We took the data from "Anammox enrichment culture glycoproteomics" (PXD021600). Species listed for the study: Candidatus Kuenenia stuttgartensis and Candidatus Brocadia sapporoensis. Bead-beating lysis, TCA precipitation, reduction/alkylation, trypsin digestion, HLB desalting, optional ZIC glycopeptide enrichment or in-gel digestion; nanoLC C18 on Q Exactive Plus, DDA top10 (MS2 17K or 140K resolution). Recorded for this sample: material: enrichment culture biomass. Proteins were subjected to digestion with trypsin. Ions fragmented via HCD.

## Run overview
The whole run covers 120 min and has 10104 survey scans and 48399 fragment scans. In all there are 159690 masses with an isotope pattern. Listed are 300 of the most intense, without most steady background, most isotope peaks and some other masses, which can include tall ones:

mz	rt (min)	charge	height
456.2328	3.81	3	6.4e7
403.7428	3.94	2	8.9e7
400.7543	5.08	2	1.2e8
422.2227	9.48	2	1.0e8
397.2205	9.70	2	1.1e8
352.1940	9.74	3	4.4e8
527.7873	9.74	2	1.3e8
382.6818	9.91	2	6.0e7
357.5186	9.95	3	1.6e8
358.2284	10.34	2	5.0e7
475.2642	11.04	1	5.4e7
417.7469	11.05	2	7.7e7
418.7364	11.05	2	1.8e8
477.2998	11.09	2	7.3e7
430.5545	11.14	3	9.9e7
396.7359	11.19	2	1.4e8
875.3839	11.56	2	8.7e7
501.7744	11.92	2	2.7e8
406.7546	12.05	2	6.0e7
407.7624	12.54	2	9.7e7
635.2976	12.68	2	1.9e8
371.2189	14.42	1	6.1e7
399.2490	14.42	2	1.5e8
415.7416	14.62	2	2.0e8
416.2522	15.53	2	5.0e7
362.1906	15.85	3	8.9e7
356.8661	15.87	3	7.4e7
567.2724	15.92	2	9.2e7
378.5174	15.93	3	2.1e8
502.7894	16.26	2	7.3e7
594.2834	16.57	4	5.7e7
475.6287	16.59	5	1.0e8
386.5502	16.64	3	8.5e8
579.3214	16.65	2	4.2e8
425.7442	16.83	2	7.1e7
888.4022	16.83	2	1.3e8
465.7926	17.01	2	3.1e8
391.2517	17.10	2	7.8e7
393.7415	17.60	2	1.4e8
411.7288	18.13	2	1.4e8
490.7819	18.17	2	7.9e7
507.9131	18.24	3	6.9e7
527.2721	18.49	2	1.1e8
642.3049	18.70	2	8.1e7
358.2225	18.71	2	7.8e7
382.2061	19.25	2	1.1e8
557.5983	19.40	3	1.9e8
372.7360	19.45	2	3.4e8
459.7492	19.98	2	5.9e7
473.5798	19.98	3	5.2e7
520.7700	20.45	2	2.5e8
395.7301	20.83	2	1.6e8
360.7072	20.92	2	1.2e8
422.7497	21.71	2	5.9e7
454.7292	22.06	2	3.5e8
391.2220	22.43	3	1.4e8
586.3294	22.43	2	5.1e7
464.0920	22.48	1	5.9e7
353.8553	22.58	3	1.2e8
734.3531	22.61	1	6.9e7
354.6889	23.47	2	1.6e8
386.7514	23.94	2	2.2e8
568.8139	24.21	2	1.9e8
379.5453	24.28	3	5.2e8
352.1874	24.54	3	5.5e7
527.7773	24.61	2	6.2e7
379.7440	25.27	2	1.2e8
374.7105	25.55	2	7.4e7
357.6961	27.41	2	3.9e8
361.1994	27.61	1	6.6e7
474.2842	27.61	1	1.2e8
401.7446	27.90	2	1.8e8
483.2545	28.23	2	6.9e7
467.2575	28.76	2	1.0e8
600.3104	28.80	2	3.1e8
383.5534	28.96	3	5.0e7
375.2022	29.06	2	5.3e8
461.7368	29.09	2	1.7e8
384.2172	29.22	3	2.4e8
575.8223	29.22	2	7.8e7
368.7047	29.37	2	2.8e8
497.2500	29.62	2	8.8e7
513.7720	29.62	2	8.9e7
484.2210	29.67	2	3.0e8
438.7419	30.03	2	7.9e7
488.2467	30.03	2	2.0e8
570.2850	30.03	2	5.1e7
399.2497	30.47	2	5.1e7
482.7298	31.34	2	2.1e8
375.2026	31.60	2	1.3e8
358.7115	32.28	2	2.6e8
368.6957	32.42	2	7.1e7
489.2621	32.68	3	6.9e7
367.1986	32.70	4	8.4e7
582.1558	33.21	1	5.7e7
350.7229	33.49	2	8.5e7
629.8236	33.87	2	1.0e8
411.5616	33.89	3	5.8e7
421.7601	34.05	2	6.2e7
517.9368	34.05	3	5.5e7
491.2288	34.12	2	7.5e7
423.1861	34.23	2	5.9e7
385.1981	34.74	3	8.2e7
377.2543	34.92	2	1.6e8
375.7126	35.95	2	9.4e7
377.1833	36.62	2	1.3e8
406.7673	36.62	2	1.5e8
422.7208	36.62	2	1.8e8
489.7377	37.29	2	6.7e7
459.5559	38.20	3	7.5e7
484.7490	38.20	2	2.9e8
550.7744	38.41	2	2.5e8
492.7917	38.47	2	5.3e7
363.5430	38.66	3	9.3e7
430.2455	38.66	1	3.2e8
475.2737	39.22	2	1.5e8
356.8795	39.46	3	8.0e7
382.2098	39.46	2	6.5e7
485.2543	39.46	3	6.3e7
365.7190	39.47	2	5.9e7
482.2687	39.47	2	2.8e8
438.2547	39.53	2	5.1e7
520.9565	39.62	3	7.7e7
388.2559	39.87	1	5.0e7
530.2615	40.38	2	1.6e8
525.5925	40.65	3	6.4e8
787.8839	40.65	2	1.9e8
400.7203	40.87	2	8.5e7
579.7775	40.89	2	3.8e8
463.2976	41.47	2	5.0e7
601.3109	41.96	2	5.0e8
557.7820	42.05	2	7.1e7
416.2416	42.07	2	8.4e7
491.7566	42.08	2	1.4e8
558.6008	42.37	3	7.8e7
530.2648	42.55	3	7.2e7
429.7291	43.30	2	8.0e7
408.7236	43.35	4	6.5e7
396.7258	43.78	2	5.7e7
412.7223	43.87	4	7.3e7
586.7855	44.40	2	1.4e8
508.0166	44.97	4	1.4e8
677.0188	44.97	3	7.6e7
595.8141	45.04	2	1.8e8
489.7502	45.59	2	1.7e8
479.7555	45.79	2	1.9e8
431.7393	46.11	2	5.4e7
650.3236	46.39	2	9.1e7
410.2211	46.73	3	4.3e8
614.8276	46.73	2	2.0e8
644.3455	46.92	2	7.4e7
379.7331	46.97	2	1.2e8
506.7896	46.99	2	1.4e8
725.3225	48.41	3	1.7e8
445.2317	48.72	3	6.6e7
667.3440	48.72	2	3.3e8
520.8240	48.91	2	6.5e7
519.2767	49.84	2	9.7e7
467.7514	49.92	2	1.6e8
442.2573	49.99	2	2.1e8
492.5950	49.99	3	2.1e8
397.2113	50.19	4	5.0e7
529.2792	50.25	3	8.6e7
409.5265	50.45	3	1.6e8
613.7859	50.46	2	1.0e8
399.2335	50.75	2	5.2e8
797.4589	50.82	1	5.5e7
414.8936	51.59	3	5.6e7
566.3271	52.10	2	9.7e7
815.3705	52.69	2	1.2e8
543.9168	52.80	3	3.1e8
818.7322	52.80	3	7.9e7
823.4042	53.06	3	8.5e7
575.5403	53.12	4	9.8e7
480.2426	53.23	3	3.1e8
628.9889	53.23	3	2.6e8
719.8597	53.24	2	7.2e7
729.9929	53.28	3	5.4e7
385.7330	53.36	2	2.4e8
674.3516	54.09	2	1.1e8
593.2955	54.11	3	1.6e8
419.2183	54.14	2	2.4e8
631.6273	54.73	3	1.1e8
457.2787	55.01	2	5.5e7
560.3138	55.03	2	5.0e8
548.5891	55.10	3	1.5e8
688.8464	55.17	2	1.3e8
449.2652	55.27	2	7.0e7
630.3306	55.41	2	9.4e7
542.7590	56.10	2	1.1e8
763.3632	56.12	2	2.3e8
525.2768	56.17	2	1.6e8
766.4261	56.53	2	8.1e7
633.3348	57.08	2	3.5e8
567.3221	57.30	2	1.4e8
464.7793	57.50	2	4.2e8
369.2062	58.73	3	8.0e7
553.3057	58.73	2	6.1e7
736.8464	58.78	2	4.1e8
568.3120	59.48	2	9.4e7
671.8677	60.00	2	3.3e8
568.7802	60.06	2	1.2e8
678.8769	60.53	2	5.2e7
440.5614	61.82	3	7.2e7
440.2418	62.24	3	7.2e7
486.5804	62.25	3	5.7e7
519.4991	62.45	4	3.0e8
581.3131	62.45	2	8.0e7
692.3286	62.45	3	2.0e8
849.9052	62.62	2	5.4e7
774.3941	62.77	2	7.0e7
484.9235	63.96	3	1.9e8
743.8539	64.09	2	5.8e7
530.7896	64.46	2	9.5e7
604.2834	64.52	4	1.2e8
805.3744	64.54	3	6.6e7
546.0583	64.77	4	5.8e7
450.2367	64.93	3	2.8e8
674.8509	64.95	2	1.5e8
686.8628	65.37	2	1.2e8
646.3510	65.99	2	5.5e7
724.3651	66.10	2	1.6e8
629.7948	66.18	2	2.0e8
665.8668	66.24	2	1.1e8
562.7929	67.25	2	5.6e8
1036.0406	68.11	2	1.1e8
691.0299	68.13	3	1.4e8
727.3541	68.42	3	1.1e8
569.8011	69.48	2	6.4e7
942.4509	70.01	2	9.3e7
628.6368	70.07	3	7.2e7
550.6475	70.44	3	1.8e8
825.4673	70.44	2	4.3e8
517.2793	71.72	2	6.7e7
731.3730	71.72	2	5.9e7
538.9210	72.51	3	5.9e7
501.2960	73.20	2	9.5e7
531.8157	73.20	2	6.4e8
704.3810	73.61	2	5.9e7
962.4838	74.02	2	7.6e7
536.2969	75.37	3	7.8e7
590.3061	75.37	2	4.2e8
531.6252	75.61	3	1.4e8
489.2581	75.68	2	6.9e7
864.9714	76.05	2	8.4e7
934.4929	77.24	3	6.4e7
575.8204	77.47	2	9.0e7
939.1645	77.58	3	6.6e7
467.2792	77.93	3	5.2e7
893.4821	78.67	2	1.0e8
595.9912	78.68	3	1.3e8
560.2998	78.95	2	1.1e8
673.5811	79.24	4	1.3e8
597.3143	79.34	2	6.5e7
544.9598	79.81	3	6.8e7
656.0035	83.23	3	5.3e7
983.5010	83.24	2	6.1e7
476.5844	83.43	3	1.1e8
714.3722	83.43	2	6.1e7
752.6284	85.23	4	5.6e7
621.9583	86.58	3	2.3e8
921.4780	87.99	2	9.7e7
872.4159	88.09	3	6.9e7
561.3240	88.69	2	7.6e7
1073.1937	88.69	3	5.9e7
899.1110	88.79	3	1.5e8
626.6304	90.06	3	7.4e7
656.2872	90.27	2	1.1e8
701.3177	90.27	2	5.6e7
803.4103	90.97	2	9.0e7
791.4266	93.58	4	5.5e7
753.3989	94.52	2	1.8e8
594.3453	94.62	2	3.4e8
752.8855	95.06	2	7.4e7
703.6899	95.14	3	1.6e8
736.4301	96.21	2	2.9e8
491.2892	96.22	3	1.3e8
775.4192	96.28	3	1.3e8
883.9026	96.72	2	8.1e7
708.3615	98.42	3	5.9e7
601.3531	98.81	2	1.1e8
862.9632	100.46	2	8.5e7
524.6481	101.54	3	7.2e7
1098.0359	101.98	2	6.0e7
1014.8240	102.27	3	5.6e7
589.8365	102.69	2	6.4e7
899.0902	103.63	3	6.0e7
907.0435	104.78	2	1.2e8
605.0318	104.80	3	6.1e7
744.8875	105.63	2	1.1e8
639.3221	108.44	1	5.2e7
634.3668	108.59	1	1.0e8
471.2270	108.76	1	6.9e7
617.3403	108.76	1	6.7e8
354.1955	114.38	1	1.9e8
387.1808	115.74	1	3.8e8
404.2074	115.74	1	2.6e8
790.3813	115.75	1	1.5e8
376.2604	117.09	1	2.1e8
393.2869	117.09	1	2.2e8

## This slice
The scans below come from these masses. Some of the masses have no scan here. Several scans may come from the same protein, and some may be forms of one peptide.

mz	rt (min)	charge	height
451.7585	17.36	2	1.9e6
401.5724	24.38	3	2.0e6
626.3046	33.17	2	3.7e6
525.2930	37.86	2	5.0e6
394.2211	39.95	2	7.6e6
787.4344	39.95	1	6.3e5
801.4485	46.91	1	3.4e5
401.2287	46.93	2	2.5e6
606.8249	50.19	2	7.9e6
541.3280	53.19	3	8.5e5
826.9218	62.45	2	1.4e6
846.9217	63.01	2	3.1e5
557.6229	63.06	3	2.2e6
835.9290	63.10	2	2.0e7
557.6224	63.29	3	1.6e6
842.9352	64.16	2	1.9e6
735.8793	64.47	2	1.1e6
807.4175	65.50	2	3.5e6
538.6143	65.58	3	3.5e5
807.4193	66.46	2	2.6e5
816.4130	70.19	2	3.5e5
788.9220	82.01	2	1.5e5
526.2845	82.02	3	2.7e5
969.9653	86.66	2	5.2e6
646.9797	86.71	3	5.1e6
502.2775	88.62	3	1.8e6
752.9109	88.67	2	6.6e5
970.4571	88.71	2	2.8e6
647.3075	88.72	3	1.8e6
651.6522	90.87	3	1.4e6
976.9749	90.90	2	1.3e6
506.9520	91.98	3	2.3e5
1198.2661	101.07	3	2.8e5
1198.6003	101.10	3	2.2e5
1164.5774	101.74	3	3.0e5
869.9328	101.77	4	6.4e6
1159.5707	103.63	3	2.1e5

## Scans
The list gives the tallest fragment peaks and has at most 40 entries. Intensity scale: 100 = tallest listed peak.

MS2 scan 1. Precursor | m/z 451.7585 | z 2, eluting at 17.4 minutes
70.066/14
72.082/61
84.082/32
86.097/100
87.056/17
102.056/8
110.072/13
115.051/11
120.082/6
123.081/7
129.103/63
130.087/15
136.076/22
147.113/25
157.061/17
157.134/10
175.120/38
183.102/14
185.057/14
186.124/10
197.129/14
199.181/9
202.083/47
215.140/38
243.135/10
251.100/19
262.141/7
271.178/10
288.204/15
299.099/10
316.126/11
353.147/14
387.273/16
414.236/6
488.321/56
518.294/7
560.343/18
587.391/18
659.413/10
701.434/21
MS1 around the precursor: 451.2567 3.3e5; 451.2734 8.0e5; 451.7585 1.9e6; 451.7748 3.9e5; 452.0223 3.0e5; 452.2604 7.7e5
Interpreted peaks:
mz,ion
175.12,y1 +R
288.20,y2 +I
387.27,y3 +V
488.32,y4 +T
587.39,y5 +V
701.43,y6 +N
202.08,b2 +SN
316.13,b3 +N
271.18,y2-NH3
185.06,b2-NH3
299.10,b3-NH3
414.24,internal NVTV
72.08,Imm-V
86.10,Imm-L/I
87.06,Imm-N
Match: SNNVTVIR
How sure: 99%
Other contenders: none
From: Hydrazine synthase subunit beta (kuste2859, Q1Q0T4, Kuenenia stuttgartiensis)

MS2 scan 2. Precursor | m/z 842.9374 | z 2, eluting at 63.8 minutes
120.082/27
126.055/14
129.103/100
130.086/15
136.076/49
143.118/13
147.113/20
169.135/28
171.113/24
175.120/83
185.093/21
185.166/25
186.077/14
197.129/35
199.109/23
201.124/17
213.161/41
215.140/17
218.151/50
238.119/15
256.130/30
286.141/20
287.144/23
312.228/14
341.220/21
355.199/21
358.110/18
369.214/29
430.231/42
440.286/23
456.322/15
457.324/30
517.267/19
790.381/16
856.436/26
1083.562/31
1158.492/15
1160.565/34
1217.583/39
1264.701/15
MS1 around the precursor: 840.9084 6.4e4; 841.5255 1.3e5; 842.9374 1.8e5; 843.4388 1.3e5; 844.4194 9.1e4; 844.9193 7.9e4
Interpreted peaks: none made
Match: unknown

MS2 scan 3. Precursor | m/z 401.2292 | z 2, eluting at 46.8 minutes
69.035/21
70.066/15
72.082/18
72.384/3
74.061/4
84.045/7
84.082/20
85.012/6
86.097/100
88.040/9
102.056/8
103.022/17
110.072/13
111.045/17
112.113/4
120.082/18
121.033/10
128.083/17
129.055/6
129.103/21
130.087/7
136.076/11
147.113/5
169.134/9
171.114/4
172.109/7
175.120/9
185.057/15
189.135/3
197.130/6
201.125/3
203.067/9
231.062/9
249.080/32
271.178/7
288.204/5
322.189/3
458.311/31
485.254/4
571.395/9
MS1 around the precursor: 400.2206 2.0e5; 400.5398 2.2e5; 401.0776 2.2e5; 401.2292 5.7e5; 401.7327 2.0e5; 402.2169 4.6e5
Interpreted peaks:
mz,ion
189.14,y1 +R(+14.02)
288.20,y2 +V
458.31,y4 +GL
571.40,y5 +L
231.06,b2 +DD
172.11,y1-NH3
271.18,y2-NH3
88.04,a1
203.07,a2
72.08,Imm-V
86.10,Imm-L/I
Match: DDLGLVR(+14.02)
How sure: 90%
Other contenders: none
From: Hydrazine synthase subunit beta (kuste2859, Q1Q0T4, Kuenenia stuttgartiensis)

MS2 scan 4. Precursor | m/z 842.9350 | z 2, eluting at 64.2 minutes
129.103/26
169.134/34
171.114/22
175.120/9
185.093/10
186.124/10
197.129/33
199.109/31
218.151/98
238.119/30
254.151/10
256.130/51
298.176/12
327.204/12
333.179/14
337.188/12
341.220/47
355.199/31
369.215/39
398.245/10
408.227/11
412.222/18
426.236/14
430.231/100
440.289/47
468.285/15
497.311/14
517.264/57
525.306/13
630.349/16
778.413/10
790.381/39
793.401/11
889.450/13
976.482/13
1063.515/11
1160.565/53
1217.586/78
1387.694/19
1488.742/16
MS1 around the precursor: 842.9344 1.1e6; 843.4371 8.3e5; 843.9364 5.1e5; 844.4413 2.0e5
Interpreted peaks: none made
Match: no confident match

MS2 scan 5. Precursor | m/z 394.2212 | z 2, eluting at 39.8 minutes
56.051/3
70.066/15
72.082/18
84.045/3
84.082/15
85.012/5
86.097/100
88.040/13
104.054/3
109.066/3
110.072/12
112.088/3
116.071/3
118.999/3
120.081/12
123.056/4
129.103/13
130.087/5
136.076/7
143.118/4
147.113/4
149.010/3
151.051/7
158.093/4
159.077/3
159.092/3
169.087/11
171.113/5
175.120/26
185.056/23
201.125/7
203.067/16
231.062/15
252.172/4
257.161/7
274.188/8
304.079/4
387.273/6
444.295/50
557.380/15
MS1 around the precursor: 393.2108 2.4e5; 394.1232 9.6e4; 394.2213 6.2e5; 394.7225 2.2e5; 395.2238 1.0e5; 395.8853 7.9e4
Compared with scan 3, this peptide measures about 14.02 Da lighter. The peaks in common include scan 3's b2. Shifted by that mass: that scan's y1 to 175.12, y2 to 274.19, y4 to 444.30, y5 to 557.38.
Interpreted peaks:
mz,ion
175.12,y1 +R
274.19,y2 +V
387.27,y3 +L
444.30,y4 +G
557.38,y5 +L
231.06,b2 +DD
158.09,y1-NH3
257.16,y2-NH3
88.04,a1
203.07,a2
143.12,internal LG-CO
171.11,internal LG
72.08,Imm-V
86.10,Imm-L/I
112.09,Imm-R-NH3
Match: DDLGLVR
How sure: 99%
Other contenders: none
From: Hydrazine synthase subunit beta (kuste2859, Q1Q0T4, Kuenenia stuttgartiensis)

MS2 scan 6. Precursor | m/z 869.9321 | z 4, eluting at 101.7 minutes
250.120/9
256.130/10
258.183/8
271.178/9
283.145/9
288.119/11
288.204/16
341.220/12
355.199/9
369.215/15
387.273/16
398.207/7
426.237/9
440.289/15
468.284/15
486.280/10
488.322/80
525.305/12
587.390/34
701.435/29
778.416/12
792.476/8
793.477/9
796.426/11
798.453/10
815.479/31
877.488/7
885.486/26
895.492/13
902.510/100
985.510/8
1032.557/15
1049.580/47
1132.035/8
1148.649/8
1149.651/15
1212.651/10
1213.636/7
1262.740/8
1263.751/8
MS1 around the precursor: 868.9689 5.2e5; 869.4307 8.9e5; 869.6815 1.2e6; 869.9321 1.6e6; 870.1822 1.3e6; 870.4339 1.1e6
Compared with scan 1, this peptide measures about 2574.20 Da heavier. Recurring here: scan 1's y2, y3, y4, y5 and y6.
Interpreted peaks:
mz,ion
288.20,y2 +IR
387.27,y3 +V
488.32,y4 +T
587.39,y5 +V
701.44,y6 +N
815.48,y7 +N
902.51,y8 +S
1049.58,y9 +F
1212.65,y10 +Y
355.20,b4
468.28,b5 +L
525.31,b6 +G
796.43,b9 +PSS
895.49,b10 +V
271.18,y2-NH3
798.45,y7-NH3
885.49,y8-NH3
1032.56,y9-NH3
778.42,b9-H2O
877.49,b10-H2O
440.29,a5
256.13,internal PTG
369.22,internal PTGL
398.21,internal PDGK
426.24,internal PTGLG
Match: VPTGLGPSSVCLSPDGKFCYAANYFSNNVTVIR
How sure: 90%
Other contenders: none
From: Hydrazine synthase subunit beta (kuste2859, Q1Q0T4, Kuenenia stuttgartiensis)

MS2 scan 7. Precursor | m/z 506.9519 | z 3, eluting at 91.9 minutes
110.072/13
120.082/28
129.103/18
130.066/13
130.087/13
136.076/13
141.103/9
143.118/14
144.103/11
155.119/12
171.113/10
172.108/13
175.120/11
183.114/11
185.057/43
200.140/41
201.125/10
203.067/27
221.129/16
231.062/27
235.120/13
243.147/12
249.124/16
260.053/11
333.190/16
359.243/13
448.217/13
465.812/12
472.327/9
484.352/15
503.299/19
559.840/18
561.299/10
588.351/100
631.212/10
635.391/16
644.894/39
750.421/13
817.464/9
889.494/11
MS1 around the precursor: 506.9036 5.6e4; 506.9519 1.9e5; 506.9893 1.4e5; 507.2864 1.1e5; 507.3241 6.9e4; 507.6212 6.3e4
Interpreted peaks:
mz,ion
359.24,y3 +VAR(+14.02)
472.33,y4 +L
635.39,y5 +Y
750.42,y6 +D
503.30,y8²⁺ +VR
559.84,y9²⁺ +L
588.35,y10²⁺ +G
644.89,y11²⁺ +L
231.06,b2 +DD
172.11,y1-NH3
243.15,y2-NH3
889.49,y7-NH3
203.07,a2
143.12,internal LG-CO
171.11,internal LG
136.08,Imm-Y
Match: DDLGLVRDYLVAR(+14.02)
How sure: 75%
Other contenders: none
From: Hydrazine synthase subunit beta (kuste2859, Q1Q0T4, Kuenenia stuttgartiensis), if the peptide is right

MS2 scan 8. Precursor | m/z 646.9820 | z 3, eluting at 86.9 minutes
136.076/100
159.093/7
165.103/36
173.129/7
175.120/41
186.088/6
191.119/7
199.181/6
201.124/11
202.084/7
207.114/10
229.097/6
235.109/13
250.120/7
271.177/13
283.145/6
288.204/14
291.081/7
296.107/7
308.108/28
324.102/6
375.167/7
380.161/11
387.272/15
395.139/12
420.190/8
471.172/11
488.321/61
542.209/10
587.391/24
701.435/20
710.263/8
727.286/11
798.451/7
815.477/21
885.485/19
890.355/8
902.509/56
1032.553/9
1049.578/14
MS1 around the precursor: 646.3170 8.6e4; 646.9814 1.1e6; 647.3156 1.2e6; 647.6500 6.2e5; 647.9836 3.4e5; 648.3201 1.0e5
Relative to scan 1, this peptide measures about 1036.42 Da heavier. Recurring here: scan 1's y1, y2, y3, y4, y5 and y6.
Interpreted peaks:
mz,ion
175.12,y1 +R
288.20,y2 +I
387.27,y3 +V
488.32,y4 +T
587.39,y5 +V
701.44,y6 +N
815.48,y7 +N
902.51,y8 +S
1049.58,y9 +F
308.11,b2 +FC(+57.02)
471.17,b3 +Y
542.21,b4 +A
727.29,b6 +AN
890.36,b7 +Y
271.18,y2-NH3
798.45,y7-NH3
885.49,y8-NH3
1032.55,y9-NH3
710.26,b6-NH3
173.13,internal VT-CO
186.09,internal AN
201.12,internal VT
202.08,internal SN
207.11,internal YA-CO
235.11,internal YA
296.11,internal C(+57.02)Y-CO
324.10,internal C(+57.02)Y
395.14,internal C(+57.02)YA
420.19,internal YAAN
136.08,Imm-Y
Match: FC(+57.02)YAANYFSNNVTVIR
How sure: 99%
Other contenders: none
From: Hydrazine synthase subunit beta (kuste2859, Q1Q0T4, Kuenenia stuttgartiensis)

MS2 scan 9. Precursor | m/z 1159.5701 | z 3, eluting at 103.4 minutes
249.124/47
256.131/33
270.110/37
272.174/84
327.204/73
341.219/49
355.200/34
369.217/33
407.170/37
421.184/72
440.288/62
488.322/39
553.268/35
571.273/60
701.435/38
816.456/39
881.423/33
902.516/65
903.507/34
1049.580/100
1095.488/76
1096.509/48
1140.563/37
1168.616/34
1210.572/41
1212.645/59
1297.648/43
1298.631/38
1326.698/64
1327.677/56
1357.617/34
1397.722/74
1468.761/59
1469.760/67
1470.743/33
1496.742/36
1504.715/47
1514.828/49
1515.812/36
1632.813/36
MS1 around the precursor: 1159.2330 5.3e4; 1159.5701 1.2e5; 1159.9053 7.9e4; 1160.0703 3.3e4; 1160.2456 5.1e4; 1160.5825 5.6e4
The same neutral mass as scan 6, in a different charge state, but 2 min later. The peaks in common include scan 6's b4, y4, y6, y8, y9 and y10.
Interpreted peaks:
mz,ion
488.32,y4
701.44,y6 +NV
902.52,y8 +SN
1049.58,y9 +F
1212.65,y10 +Y
1326.70,y11 +N
1397.72,y12 +A
1468.76,y13 +A
355.20,b4
327.20,a4
256.13,internal PTG
270.11,internal PDG
369.22,internal PTGL
1469.76,y13 iso1
Match: VPTGLGPSSVCLSPDGKFCYAANYFSNNVTVIR
How sure: 90%
Other contenders: none
From: Hydrazine synthase subunit beta (kuste2859, Q1Q0T4, Kuenenia stuttgartiensis)

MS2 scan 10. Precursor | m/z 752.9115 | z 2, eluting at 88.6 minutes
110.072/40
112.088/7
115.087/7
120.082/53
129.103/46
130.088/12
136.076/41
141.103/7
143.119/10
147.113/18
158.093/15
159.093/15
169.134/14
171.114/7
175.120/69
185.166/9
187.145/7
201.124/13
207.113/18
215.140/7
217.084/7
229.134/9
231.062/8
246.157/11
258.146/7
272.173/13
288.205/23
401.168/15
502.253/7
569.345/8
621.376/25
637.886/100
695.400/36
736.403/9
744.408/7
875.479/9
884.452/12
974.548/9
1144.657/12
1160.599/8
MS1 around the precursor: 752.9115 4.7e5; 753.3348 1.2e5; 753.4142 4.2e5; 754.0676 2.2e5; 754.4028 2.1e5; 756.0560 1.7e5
Interpreted peaks:
mz,ion
175.12,y1 +R
246.16,y2 +A
621.38,y5 +YLV
736.40,y6 +D
637.89,y11²⁺
695.40,y12²⁺ +D
231.06,b2 +DD
401.17,b4 +LG
884.45,b8
1160.60,b10 +YL
158.09,y1-NH3
875.48,y7-NH3
974.55,y8-NH3
1144.66,y10-NH3
143.12,internal LG-CO
171.11,internal LG
112.09,Imm-R-NH3
136.08,Imm-Y
Match: DDLGLVRDYLVAR
How sure: 99%
Other contenders: none
From: Hydrazine synthase subunit beta (kuste2859, Q1Q0T4, Kuenenia stuttgartiensis)

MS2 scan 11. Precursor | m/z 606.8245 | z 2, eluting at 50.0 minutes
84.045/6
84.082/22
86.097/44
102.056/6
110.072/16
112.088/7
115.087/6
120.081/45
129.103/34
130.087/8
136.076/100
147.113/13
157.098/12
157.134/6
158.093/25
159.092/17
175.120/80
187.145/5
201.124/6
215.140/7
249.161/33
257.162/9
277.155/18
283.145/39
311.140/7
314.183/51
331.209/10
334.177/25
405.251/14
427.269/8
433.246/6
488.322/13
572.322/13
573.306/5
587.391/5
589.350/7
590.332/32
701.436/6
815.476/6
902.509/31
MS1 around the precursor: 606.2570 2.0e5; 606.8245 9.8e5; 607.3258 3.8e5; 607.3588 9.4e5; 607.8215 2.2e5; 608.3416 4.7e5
Compared with scan 1, the neutral mass is about 310.13 Da heavier. The peaks in common include that scan's y1, y4, y5 and y6.
Interpreted peaks:
mz,ion
175.12,y1 +R
488.32,y4 +TVI
587.39,y5 +V
701.44,y6 +N
815.48,y7 +N
902.51,y8 +S
311.14,b2 +YF
158.09,y1-NH3
283.15,a2
201.12,internal VT
86.10,Imm-L/I
112.09,Imm-R-NH3
120.08,Imm-F
136.08,Imm-Y
Match: YFSNNVTVIR
How sure: 99%
Other contenders: none
From: Hydrazine synthase subunit beta (kuste2859, Q1Q0T4, Kuenenia stuttgartiensis)

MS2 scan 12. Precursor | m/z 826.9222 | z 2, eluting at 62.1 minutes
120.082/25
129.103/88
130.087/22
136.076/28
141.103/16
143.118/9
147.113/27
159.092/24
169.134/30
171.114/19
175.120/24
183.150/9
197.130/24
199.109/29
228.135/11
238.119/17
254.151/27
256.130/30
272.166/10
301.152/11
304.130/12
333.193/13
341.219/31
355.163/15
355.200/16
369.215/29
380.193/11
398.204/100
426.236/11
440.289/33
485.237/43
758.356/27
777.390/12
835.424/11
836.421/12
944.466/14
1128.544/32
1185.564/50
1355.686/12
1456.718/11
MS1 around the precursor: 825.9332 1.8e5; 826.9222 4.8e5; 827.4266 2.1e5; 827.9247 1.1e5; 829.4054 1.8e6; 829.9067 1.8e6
Interpreted peaks:
mz,ion
147.11,y1 +K
301.15,y3 +D(-18.01)G
398.20,y4 +P
485.24,y5 +S
758.36,y7 +C(+57.02)L
944.47,y9 +SV
1128.54,y11 +PS
1185.56,y12 +G
1456.72,y15 +TGL
777.39,y16²⁺ +P
197.13,b2 +VP
355.20,b4 +TG
129.10,y1-H2O
130.09,y1-NH3
380.19,y4-H2O
169.13,a2
143.12,internal GL-CO
171.11,internal GL
199.11,internal PT
228.14,internal GLG
238.12,internal PTG-H2O
256.13,internal PTG
369.22,internal PTGL
426.24,internal PTGLG
Match: VPTGLGPSSVC(+57.02)LSPD(-18.01)GK
How sure: 85%
Other contenders: none
From: Hydrazine synthase subunit beta (kuste2859, Q1Q0T4, Kuenenia stuttgartiensis)

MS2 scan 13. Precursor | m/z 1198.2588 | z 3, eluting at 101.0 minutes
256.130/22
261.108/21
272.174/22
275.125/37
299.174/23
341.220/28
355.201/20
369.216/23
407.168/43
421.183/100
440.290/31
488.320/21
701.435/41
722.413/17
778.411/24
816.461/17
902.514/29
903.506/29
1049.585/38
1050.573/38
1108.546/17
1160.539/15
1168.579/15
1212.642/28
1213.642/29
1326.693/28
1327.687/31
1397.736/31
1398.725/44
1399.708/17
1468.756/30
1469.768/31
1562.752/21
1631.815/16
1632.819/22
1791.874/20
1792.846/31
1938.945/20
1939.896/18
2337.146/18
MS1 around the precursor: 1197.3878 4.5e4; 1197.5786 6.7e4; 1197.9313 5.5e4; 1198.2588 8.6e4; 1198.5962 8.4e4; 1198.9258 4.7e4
Interpreted peaks:
mz,ion
488.32,y4
701.44,y6 +NV
902.51,y8 +SN
1049.59,y9 +F
1212.64,y10 +Y
1326.69,y11 +N
1397.74,y12 +A
1468.76,y13 +A
1631.82,y14 +Y
1791.87,y15 +C(+57.02)
1938.95,y16 +F
1168.58,y20²⁺
355.20,b4
778.41,b9-H2O
256.13,internal PTG
369.22,internal PTGL
1213.64,y10 iso1
1327.69,y11 iso1
1469.77,y13 iso1
1632.82,y14 iso1
Match: VPTGLGPSSVC(+57.02)LSPDGKFC(+57.02)YAANYFSNNVTVIR at M+2
How sure: 50%
Other contenders: VPTGLGPSSVC(+57.02)LSPDGKFC(+57.02)YAANYFSN(+0.98)NVTVIR at M+1, 35%
The extra dalton could be deamidation or an isotope peak.
From: Hydrazine synthase subunit beta (kuste2859, Q1Q0T4, Kuenenia stuttgartiensis)

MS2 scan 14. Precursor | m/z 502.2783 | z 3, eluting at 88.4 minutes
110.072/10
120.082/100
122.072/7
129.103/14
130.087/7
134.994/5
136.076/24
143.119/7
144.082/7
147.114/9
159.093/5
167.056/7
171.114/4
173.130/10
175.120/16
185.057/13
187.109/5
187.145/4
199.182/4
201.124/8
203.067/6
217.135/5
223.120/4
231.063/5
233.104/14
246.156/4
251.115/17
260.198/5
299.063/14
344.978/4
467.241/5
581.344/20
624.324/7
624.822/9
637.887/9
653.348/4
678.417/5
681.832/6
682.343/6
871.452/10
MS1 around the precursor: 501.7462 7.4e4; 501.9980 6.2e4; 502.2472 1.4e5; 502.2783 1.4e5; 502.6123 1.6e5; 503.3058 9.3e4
Same neutral mass as scan 10, in a different charge state and at about the same time. Shared peaks include that scan's b2, y1, y2 and y11²⁺.
Interpreted peaks:
mz,ion
175.12,y1 +R
246.16,y2 +A
581.34,y10²⁺
637.89,y11²⁺ +L
231.06,b2 +DD
203.07,a2
136.08,Imm-Y
Match: DDLGLVRDYLVAR
How sure: 90%
Other contenders: none
From: Hydrazine synthase subunit beta (kuste2859, Q1Q0T4, Kuenenia stuttgartiensis)

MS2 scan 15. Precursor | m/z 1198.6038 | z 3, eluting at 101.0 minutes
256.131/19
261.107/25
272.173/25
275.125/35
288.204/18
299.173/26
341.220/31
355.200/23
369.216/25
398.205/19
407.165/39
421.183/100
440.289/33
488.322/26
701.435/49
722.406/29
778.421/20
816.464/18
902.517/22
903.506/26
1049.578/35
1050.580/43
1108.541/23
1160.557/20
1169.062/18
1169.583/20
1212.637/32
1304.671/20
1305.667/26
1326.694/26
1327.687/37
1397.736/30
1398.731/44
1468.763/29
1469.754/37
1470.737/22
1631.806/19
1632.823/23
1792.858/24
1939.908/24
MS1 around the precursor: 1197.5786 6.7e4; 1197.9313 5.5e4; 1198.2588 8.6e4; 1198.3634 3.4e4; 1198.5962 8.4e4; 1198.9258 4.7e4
Interpreted peaks:
mz,ion
288.20,y2 +IR
488.32,y4 +TV
701.44,y6 +NV
816.46,y7 +N(+0.98)
903.51,y8 +S
1050.58,y9 +F
1327.69,y11 +NY
1398.73,y12 +A
1469.75,y13 +A
1632.82,y14 +Y
1792.86,y15 +C(+57.02)
1939.91,y16 +F
1169.06,y20²⁺
355.20,b4
1160.56,y20-NH3²⁺
778.42,b9-H2O
256.13,internal PTG
369.22,internal PTGL
398.21,internal PDGK
Match: VPTGLGPSSVC(+57.02)LSPDGKFC(+57.02)YAANYFSN(+0.98)NVTVIR at M+2
How sure: 65%
Other contenders: VPTGLGPSSVC(+57.02)LSPDGKFC(+57.02)YAAN(+0.98)YFSNNVTVIR at M+2, 20%
From: Hydrazine synthase subunit beta (kuste2859, Q1Q0T4, Kuenenia stuttgartiensis)

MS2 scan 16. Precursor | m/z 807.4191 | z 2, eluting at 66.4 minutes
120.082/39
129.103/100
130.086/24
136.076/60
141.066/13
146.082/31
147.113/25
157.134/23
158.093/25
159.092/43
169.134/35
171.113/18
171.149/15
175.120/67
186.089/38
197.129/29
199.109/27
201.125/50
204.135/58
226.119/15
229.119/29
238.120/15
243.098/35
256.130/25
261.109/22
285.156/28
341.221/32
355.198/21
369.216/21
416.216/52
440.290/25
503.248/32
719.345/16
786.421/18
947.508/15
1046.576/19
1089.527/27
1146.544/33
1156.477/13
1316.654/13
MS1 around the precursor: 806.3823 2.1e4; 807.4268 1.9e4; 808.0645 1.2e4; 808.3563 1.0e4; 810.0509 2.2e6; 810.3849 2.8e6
Compared with scan 12, this peptide measures about 39.01 Da lighter. Recurring here: that scan's b2, b4 and y1. Moved by the same mass: scan 12's y7 to 719.35, y11 to 1089.53, y12 to 1146.54.
Interpreted peaks:
mz,ion
147.11,y1 +K
204.14,y2 +G
416.22,y4 +PD
503.25,y5 +S
719.35,y7 +CL
1089.53,y11
1146.54,y12 +G
1316.65,y14 +GL
197.13,b2 +VP
355.20,b4 +TG
129.10,y1-H2O
130.09,y1-NH3
169.13,a2
238.12,internal PTG-H2O
256.13,internal PTG
369.22,internal PTGL
Match: VPTGLGPSSVCLSPDGK
How sure: 99%
Other contenders: none
From: Hydrazine synthase subunit beta (kuste2859, Q1Q0T4, Kuenenia stuttgartiensis)

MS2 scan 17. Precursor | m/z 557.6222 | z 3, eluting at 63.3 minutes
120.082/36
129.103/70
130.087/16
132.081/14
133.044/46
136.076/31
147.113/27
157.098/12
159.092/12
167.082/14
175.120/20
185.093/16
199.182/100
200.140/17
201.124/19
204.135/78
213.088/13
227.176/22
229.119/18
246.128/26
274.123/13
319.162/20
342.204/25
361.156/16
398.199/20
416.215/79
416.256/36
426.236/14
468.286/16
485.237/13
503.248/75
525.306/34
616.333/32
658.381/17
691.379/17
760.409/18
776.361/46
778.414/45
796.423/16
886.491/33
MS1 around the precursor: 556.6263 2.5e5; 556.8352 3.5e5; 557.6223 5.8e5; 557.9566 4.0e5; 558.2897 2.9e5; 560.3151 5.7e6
Compared with scan 16, this peptide measures about 57.02 Da heavier. Shared peaks include that scan's y1, y2, y4 and y5. Moved by the same mass: that scan's y7 to 776.36.
Interpreted peaks:
mz,ion
147.11,y1 +K
204.14,y2 +G
319.16,y3 +D
416.22,y4 +P
503.25,y5 +S
616.33,y6 +L
776.36,y7 +C(+57.02)
468.29,b5
525.31,b6 +G
796.42,b9 +PSS
129.10,y1-H2O
130.09,y1-NH3
485.24,y5-H2O
691.38,b8-H2O
778.41,b9-H2O
157.10,internal PS-CO
167.08,internal PS-H2O
185.09,internal PS
201.12,internal LS
213.09,internal PD
246.13,internal C(+57.02)L-CO
274.12,internal C(+57.02)L
361.16,internal C(+57.02)LS
426.24,internal PTGLG
133.04,Imm-C(cam)
Match: VPTGLGPSSVC(+57.02)LSPDGK
How sure: 98%
Other contenders: none
From: Hydrazine synthase subunit beta (kuste2859, Q1Q0T4, Kuenenia stuttgartiensis)

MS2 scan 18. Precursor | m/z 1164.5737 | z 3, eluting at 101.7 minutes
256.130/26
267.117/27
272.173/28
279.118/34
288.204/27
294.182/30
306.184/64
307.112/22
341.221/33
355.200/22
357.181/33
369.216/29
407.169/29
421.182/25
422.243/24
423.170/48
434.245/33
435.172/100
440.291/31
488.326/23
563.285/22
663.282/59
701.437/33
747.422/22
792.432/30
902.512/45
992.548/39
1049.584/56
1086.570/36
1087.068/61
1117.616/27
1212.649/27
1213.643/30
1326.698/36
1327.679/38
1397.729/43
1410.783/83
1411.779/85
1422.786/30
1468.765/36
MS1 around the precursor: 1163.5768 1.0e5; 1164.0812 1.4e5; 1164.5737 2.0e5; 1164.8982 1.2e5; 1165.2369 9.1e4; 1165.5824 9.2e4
Compared with scan 6, this peptide measures about 15.00 Da heavier. Shared peaks include scan 6's y2, y4, y6, y8, y9 and y10.
Interpreted peaks:
mz,ion
288.20,y2 +IR
488.33,y4 +TV
701.44,y6 +NV
902.51,y8 +SN
1049.58,y9 +F
1212.65,y10 +Y
1326.70,y11 +N
1397.73,y12 +A
1468.77,y13 +A
256.13,b3 +PTG
369.22,b4 +L
341.22,a4
355.20,internal LGPS
1213.64,y10 iso1
Match: PTGLGPSSVC(+57.02)LSPDGKFC(+57.02)YAANYFSNNVTVIR
How sure: 90%
Other contenders: none
From: Hydrazine synthase subunit beta (kuste2859, Q1Q0T4, Kuenenia stuttgartiensis)

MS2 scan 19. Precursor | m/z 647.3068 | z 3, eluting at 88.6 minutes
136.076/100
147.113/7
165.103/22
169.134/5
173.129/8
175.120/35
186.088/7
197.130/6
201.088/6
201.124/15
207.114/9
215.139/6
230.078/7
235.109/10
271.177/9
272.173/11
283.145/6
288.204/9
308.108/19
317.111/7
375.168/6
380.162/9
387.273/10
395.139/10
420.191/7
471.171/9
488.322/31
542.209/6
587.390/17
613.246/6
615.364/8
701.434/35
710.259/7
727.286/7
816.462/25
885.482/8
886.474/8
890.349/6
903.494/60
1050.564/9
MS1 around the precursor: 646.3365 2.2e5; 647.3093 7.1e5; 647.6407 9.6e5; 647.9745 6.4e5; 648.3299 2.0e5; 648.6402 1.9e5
Against scan 8, this peptide measures about 0.97 Da heavier. Shared peaks include that scan's b6, b7, y1, y2, y3, y4, y5 and y6. Shifted by that mass: that scan's y7 to 816.46, y8 to 903.49, y9 to 1050.56.
Interpreted peaks:
mz,ion
175.12,y1 +R
288.20,y2 +I
387.27,y3 +V
488.32,y4 +T
587.39,y5 +V
701.43,y6 +N
816.46,y7 +N(+0.98)
903.49,y8 +S
1050.56,y9 +F
308.11,b2 +FC(+57.02)
471.17,b3 +Y
542.21,b4 +A
613.25,b5 +A
727.29,b6 +N
890.35,b7 +Y
271.18,y2-NH3
885.48,y8-H2O
886.47,y8-NH3
710.26,b6-NH3
173.13,internal VT-CO
186.09,internal AN
201.12,internal VT
207.11,internal YA-CO
230.08,internal N(+0.98)N
235.11,internal YA
317.11,internal SN(+0.98)N
395.14,internal C(+57.02)YA
420.19,internal YAAN
136.08,Imm-Y
Match: FC(+57.02)YAANYFSN(+0.98)NVTVIR
How sure: 95%
Other contenders: none
From: Hydrazine synthase subunit beta (kuste2859, Q1Q0T4, Kuenenia stuttgartiensis)

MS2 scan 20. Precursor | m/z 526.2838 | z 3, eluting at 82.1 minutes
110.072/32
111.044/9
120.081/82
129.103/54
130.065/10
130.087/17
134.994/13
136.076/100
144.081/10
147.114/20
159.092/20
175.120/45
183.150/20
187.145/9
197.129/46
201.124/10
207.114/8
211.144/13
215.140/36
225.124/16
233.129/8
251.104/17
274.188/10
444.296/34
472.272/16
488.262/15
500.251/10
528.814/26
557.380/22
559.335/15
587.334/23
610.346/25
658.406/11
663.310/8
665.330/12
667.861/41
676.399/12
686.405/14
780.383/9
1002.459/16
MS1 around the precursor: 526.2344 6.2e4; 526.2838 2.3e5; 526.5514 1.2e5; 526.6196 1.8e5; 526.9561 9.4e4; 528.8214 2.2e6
Relative to scan 5, this peptide measures about 789.40 Da heavier. Shared peaks include scan 5's y1, y2, y4 and y5.
Interpreted peaks:
mz,ion
175.12,y1 +R
274.19,y2 +V
444.30,y4 +GL
557.38,y5 +L
472.27,y8²⁺ +RDD
528.81,y9²⁺ +L
610.35,y10²⁺ +Y
667.86,y11²⁺ +D
225.12,b2-H2O
1002.46,b8-H2O
215.14,a2
500.25,internal LRDD
136.08,Imm-Y
Match: ELDYLRDDLGLVR
How sure: 99%
Other contenders: none
From: Hydrazine synthase subunit beta (kuste2859, Q1Q0T4, Kuenenia stuttgartiensis)

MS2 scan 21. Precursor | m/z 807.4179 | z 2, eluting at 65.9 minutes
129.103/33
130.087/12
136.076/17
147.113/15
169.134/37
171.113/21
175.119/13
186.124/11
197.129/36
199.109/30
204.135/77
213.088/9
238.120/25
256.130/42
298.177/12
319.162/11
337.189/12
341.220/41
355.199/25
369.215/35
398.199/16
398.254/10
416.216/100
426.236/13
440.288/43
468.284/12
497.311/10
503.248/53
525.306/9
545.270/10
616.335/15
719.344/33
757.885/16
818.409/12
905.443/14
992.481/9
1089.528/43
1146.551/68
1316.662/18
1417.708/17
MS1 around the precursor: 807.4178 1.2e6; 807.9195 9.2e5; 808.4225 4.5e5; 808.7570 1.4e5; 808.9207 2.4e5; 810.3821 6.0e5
The same precursor as scan 16. Recurring here: that scan's y1, y2, y4, y5, y7, y11, y12 and y14.
Interpreted peaks:
mz,ion
147.11,y1 +K
204.14,y2 +G
319.16,y3 +D
416.22,y4 +P
503.25,y5 +S
616.34,y6 +L
719.34,y7 +C
818.41,y8 +V
905.44,y9 +S
992.48,y10 +S
1089.53,y11 +P
545.27,y11²⁺
1146.55,y12 +G
1316.66,y14 +GL
1417.71,y15 +T
757.89,y16²⁺ +P
197.13,b2 +VP
298.18,b3 +T
355.20,b4 +G
468.28,b5 +L
525.31,b6 +G
129.10,y1-H2O
130.09,y1-NH3
186.12,y2-H2O
337.19,b4-H2O
169.13,a2
440.29,a5
497.31,a6
171.11,internal GL
199.11,internal PT
213.09,internal PD
238.12,internal PTG-H2O
256.13,internal PTG
369.22,internal PTGL
426.24,internal PTGLG
Match: VPTGLGPSSVCLSPDGK
How sure: 99%
Other contenders: none
From: Hydrazine synthase subunit beta (kuste2859, Q1Q0T4, Kuenenia stuttgartiensis)

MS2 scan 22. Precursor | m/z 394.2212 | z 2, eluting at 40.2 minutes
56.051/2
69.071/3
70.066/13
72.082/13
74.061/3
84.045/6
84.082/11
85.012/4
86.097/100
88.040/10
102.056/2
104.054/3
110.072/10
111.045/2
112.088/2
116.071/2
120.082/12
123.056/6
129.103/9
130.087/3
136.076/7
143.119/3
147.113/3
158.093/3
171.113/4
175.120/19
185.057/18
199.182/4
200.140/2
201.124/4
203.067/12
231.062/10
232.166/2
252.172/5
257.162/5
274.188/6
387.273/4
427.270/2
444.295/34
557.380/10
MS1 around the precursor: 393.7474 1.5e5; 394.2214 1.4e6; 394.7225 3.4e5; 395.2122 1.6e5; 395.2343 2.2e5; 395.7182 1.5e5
The same precursor as scan 5 and at about the same time. Shared peaks include that scan's b2, y1, y2, y3, y4 and y5.
Interpreted peaks:
mz,ion
175.12,y1 +R
274.19,y2 +V
387.27,y3 +L
444.30,y4 +G
557.38,y5 +L
231.06,b2 +DD
158.09,y1-NH3
257.16,y2-NH3
427.27,y4-NH3
88.04,a1
203.07,a2
143.12,internal LG-CO
171.11,internal LG
72.08,Imm-V
86.10,Imm-L/I
112.09,Imm-R-NH3
Match: DDLGLVR
How sure: 99%
Other contenders: none
From: Hydrazine synthase subunit beta (kuste2859, Q1Q0T4, Kuenenia stuttgartiensis)

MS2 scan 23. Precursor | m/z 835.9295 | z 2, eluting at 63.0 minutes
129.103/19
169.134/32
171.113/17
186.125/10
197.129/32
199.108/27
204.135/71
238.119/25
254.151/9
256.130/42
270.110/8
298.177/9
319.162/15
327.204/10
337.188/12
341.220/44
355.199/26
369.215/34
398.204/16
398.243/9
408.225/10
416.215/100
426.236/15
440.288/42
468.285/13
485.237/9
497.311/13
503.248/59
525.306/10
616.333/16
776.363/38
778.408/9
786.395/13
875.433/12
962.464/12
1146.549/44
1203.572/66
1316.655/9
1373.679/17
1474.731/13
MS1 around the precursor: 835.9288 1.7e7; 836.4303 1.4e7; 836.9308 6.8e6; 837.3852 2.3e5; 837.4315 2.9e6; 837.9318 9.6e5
The same neutral mass as scan 17, at another charge and at about the same time. Recurring here: that scan's b5, b6, y2, y3, y4, y5, y6 and y7.
Interpreted peaks:
mz,ion
204.14,y2 +GK
319.16,y3 +D
416.22,y4 +P
503.25,y5 +S
616.33,y6 +L
776.36,y7 +C(+57.02)
875.43,y8 +V
962.46,y9 +S
1146.55,y11 +PS
1203.57,y12 +G
1316.66,y13 +L
1373.68,y14 +G
1474.73,y15 +T
786.40,y16²⁺ +P
197.13,b2 +VP
298.18,b3 +T
355.20,b4 +G
468.29,b5 +L
525.31,b6 +G
129.10,y1-H2O
186.13,y2-H2O
398.20,y4-H2O
485.24,y5-H2O
337.19,b4-H2O
778.41,b9-H2O
169.13,a2
327.20,a4
440.29,a5
497.31,a6
171.11,internal GL
199.11,internal PT
238.12,internal PTG-H2O
256.13,internal PTG
270.11,internal PDG
369.22,internal PTGL
426.24,internal PTGLG
Match: VPTGLGPSSVC(+57.02)LSPDGK
How sure: 99%
Other contenders: none
From: Hydrazine synthase subunit beta (kuste2859, Q1Q0T4, Kuenenia stuttgartiensis)

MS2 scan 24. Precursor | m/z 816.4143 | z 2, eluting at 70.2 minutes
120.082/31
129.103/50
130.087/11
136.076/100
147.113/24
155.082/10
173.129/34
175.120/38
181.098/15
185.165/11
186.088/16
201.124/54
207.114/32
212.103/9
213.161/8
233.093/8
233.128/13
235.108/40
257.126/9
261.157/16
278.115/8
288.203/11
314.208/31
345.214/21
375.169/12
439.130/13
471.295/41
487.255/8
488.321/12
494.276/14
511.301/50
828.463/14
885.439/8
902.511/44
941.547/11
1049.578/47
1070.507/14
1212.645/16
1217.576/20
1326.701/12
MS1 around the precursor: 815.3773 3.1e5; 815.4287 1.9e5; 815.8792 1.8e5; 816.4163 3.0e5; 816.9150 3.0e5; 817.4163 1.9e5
Relative to scan 8, this peptide measures about 307.11 Da lighter. The peaks in common include that scan's y1, y2, y4, y8 and y9.
Interpreted peaks:
mz,ion
175.12,y1 +R
288.20,y2 +I
488.32,y4 +TV
902.51,y8
1049.58,y9 +F
1212.65,y10 +Y
1326.70,y11 +N
235.11,b2 +YA
471.30,y4-NH3
207.11,a2
173.13,internal VT-CO
185.17,internal VI-CO
186.09,internal AN
201.12,internal VT
213.16,internal VI
257.13,internal AAN
278.12,internal NY
314.21,internal TVI
120.08,Imm-F
136.08,Imm-Y
Match: YAANYFSNNVTVIR
How sure: 99%
Other contenders: none
From: Hydrazine synthase subunit beta (kuste2859, Q1Q0T4, Kuenenia stuttgartiensis)

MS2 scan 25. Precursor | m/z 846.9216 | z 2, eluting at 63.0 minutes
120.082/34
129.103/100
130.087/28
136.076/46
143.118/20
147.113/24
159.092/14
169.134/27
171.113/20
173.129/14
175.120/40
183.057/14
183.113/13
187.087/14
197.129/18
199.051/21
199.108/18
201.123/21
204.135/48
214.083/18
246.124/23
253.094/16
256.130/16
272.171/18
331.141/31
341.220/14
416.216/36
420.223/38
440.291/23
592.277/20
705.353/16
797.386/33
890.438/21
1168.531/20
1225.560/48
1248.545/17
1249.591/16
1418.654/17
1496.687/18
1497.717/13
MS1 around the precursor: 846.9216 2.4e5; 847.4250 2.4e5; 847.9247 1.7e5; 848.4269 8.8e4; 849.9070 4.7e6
Interpreted peaks:
mz,ion
147.11,y1 +K
204.14,y2 +G
1168.53,y11
1225.56,y12 +G
1496.69,y15 +TGL
797.39,y16²⁺ +P
197.13,b2 +VP
129.10,y1-H2O
130.09,y1-NH3
169.13,a2
256.13,internal PTG
Match: VPTGLGPSSVC(+57.02)LSPDGK and a sodium ion in place of a proton (+21.982 Da), position not fixed by the fragments
How sure: 40%
Other contenders: none
From: Hydrazine synthase subunit beta (kuste2859, Q1Q0T4, Kuenenia stuttgartiensis), if the peptide is right

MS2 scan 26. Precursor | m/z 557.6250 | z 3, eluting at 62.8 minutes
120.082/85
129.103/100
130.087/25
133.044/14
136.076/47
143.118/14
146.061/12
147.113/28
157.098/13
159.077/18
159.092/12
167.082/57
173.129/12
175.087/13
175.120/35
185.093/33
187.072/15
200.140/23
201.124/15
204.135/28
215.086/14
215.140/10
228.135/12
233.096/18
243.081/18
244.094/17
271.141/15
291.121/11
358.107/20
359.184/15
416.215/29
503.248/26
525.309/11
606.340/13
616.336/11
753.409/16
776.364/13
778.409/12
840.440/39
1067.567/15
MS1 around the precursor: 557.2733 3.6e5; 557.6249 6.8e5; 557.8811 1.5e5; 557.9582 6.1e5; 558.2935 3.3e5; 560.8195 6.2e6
The same precursor as scan 17 and at about the same time. The peaks in common include that scan's b6, y1, y2, y4, y5, y6 and y7.
Interpreted peaks:
mz,ion
147.11,y1 +K
204.14,y2 +G
416.22,y4 +PD
503.25,y5 +S
616.34,y6 +L
776.36,y7 +C(+57.02)
525.31,b6
129.10,y1-H2O
130.09,y1-NH3
778.41,b9-H2O
133.04,Imm-C(cam)
Match: VPTGLGPSSVC(+57.02)LSPDGK
How sure: 90%
Other contenders: none
From: Hydrazine synthase subunit beta (kuste2859, Q1Q0T4, Kuenenia stuttgartiensis)

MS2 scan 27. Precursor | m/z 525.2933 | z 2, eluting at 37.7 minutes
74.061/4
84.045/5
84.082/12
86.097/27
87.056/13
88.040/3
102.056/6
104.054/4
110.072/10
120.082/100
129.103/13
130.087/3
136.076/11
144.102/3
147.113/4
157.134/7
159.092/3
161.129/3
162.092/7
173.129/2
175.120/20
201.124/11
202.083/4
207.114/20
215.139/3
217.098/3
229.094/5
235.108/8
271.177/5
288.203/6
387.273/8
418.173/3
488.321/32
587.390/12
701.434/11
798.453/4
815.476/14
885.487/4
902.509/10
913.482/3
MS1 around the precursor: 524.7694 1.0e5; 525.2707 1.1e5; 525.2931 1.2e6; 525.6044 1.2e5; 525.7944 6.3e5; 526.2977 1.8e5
Against scan 1, this peptide measures about 147.07 Da heavier. Recurring here: that scan's y1, y2, y3, y4, y5 and y6.
Interpreted peaks:
mz,ion
175.12,y1 +R
288.20,y2 +I
387.27,y3 +V
488.32,y4 +T
587.39,y5 +V
701.43,y6 +N
815.48,y7 +N
902.51,y8 +S
235.11,b2 +FS
271.18,y2-NH3
798.45,y7-NH3
885.49,y8-NH3
217.10,b2-H2O
207.11,a2
173.13,internal VT-CO
201.12,internal VT
202.08,internal SN
229.09,internal NN
74.06,Imm-T
86.10,Imm-L/I
87.06,Imm-N
120.08,Imm-F
Match: FSNNVTVIR
How sure: 99%
Other contenders: none
From: Hydrazine synthase subunit beta (kuste2859, Q1Q0T4, Kuenenia stuttgartiensis)

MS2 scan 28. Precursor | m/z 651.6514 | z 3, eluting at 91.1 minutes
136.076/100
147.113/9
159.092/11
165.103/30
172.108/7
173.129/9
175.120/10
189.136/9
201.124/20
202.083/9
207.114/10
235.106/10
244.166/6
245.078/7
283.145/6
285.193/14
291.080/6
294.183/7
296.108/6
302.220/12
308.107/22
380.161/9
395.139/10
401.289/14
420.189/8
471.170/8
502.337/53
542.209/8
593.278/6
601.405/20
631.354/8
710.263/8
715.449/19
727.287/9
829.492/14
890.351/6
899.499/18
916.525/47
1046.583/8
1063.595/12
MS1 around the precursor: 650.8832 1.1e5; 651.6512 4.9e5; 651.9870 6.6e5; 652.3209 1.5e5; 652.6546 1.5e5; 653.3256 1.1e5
Against scan 8, this peptide measures about 14.01 Da heavier. The peaks in common include that scan's b2, b3, b4, b6 and b7. Moved by the same mass: scan 8's y2 to 302.22, y3 to 401.29, y4 to 502.34, y5 to 601.41, y6 to 715.45.
Interpreted peaks:
mz,ion
189.14,y1 +R(+14.02)
302.22,y2 +I
401.29,y3 +V
502.34,y4 +T
601.41,y5 +V
715.45,y6 +N
829.49,y7 +N
916.53,y8 +S
1063.60,y9 +F
308.11,b2 +FC(+57.02)
471.17,b3 +Y
542.21,b4 +A
727.29,b6 +AN
890.35,b7 +Y
172.11,y1-NH3
285.19,y2-NH3
899.50,y8-NH3
710.26,b6-NH3
173.13,internal VT-CO
201.12,internal VT
202.08,internal SN
207.11,internal YA-CO
235.11,internal YA
395.14,internal C(+57.02)YA
420.19,internal YAAN
136.08,Imm-Y
Match: FC(+57.02)YAANYFSNNVTVIR(+14.02)
How sure: 90%
Other contenders: none
From: Hydrazine synthase subunit beta (kuste2859, Q1Q0T4, Kuenenia stuttgartiensis)

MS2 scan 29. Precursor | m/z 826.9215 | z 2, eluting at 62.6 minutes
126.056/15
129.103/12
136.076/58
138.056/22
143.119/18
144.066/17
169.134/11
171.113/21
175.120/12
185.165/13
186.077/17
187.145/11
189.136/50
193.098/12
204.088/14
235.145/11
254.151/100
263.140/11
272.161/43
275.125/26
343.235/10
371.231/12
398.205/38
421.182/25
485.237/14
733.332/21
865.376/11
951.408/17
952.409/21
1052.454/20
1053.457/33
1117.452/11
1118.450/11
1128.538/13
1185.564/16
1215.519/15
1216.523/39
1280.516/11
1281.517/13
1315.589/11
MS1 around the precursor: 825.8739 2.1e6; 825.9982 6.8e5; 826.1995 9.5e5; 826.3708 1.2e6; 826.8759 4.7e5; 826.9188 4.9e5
Same neutral mass and time as scan 12, whose y4, y5, y11 and y12 are here too. So it is probably the same peptide, though this scan can't settle it alone.
Interpreted peaks: none made
Match: none found

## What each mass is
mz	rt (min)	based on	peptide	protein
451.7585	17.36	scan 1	SNNVTVIR	kuste2859
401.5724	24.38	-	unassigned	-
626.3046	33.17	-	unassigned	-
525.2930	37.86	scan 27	FSNNVTVIR	kuste2859
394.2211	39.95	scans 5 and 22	DDLGLVR	kuste2859
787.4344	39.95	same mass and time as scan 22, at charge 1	DDLGLVR	kuste2859
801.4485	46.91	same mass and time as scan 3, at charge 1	DDLGLVR(+14.02)	kuste2859
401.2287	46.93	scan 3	DDLGLVR(+14.02)	kuste2859
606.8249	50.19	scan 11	YFSNNVTVIR	kuste2859
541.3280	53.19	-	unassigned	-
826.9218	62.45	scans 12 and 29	VPTGLGPSSVC(+57.02)LSPD(-18.01)GK	kuste2859
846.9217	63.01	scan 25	VPTGLGPSSVC(+57.02)LSPDGK with a sodium ion in place of a proton (+21.982 Da) (unlocalised) (only a guess)	kuste2859, if the peptide is right
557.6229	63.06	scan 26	VPTGLGPSSVC(+57.02)LSPDGK	kuste2859
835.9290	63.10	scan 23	VPTGLGPSSVC(+57.02)LSPDGK	kuste2859
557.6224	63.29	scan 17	VPTGLGPSSVC(+57.02)LSPDGK	kuste2859
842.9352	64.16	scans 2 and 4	unassigned	-
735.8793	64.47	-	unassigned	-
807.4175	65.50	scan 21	VPTGLGPSSVCLSPDGK	kuste2859
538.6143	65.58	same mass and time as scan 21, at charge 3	VPTGLGPSSVCLSPDGK	kuste2859
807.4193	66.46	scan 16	VPTGLGPSSVCLSPDGK	kuste2859
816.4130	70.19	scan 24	YAANYFSNNVTVIR	kuste2859
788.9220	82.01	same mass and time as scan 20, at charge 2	ELDYLRDDLGLVR	kuste2859
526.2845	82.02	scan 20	ELDYLRDDLGLVR	kuste2859
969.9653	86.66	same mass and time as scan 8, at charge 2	FC(+57.02)YAANYFSNNVTVIR	kuste2859
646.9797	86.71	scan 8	FC(+57.02)YAANYFSNNVTVIR	kuste2859
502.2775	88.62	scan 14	DDLGLVRDYLVAR	kuste2859
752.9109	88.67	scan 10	DDLGLVRDYLVAR	kuste2859
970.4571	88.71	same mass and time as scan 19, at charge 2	FC(+57.02)YAANYFSN(+0.98)NVTVIR	kuste2859
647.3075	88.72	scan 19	FC(+57.02)YAANYFSN(+0.98)NVTVIR	kuste2859
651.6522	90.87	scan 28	FC(+57.02)YAANYFSNNVTVIR(+14.02)	kuste2859
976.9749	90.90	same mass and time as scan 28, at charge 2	FC(+57.02)YAANYFSNNVTVIR(+14.02)	kuste2859
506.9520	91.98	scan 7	DDLGLVRDYLVAR(+14.02) (uncertain)	kuste2859, if the peptide is right
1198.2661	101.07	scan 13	VPTGLGPSSVC(+57.02)LSPDGKFC(+57.02)YAANYFSNNVTVIR at M+2 (uncertain)	kuste2859
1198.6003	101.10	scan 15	VPTGLGPSSVC(+57.02)LSPDGKFC(+57.02)YAANYFSN(+0.98)NVTVIR at M+2 (uncertain)	kuste2859
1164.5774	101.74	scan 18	PTGLGPSSVC(+57.02)LSPDGKFC(+57.02)YAANYFSNNVTVIR	kuste2859
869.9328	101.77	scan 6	VPTGLGPSSVCLSPDGKFCYAANYFSNNVTVIR	kuste2859
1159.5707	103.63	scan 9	VPTGLGPSSVCLSPDGKFCYAANYFSNNVTVIR	kuste2859

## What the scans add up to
- Scans 1, 3, 5, 6, 8, 9, 10, 11, 12, 13, 14, 15, 16, 17, 18, 19, 20, 21, 22, 23, 24, 26, 27 and 28: 11 peptides of Hydrazine synthase subunit beta (kuste2859, Q1Q0T4, Kuenenia stuttgartiensis). These scans cover residues 331-382 of its 386 residues. Scans 7 and 25 may belong here too.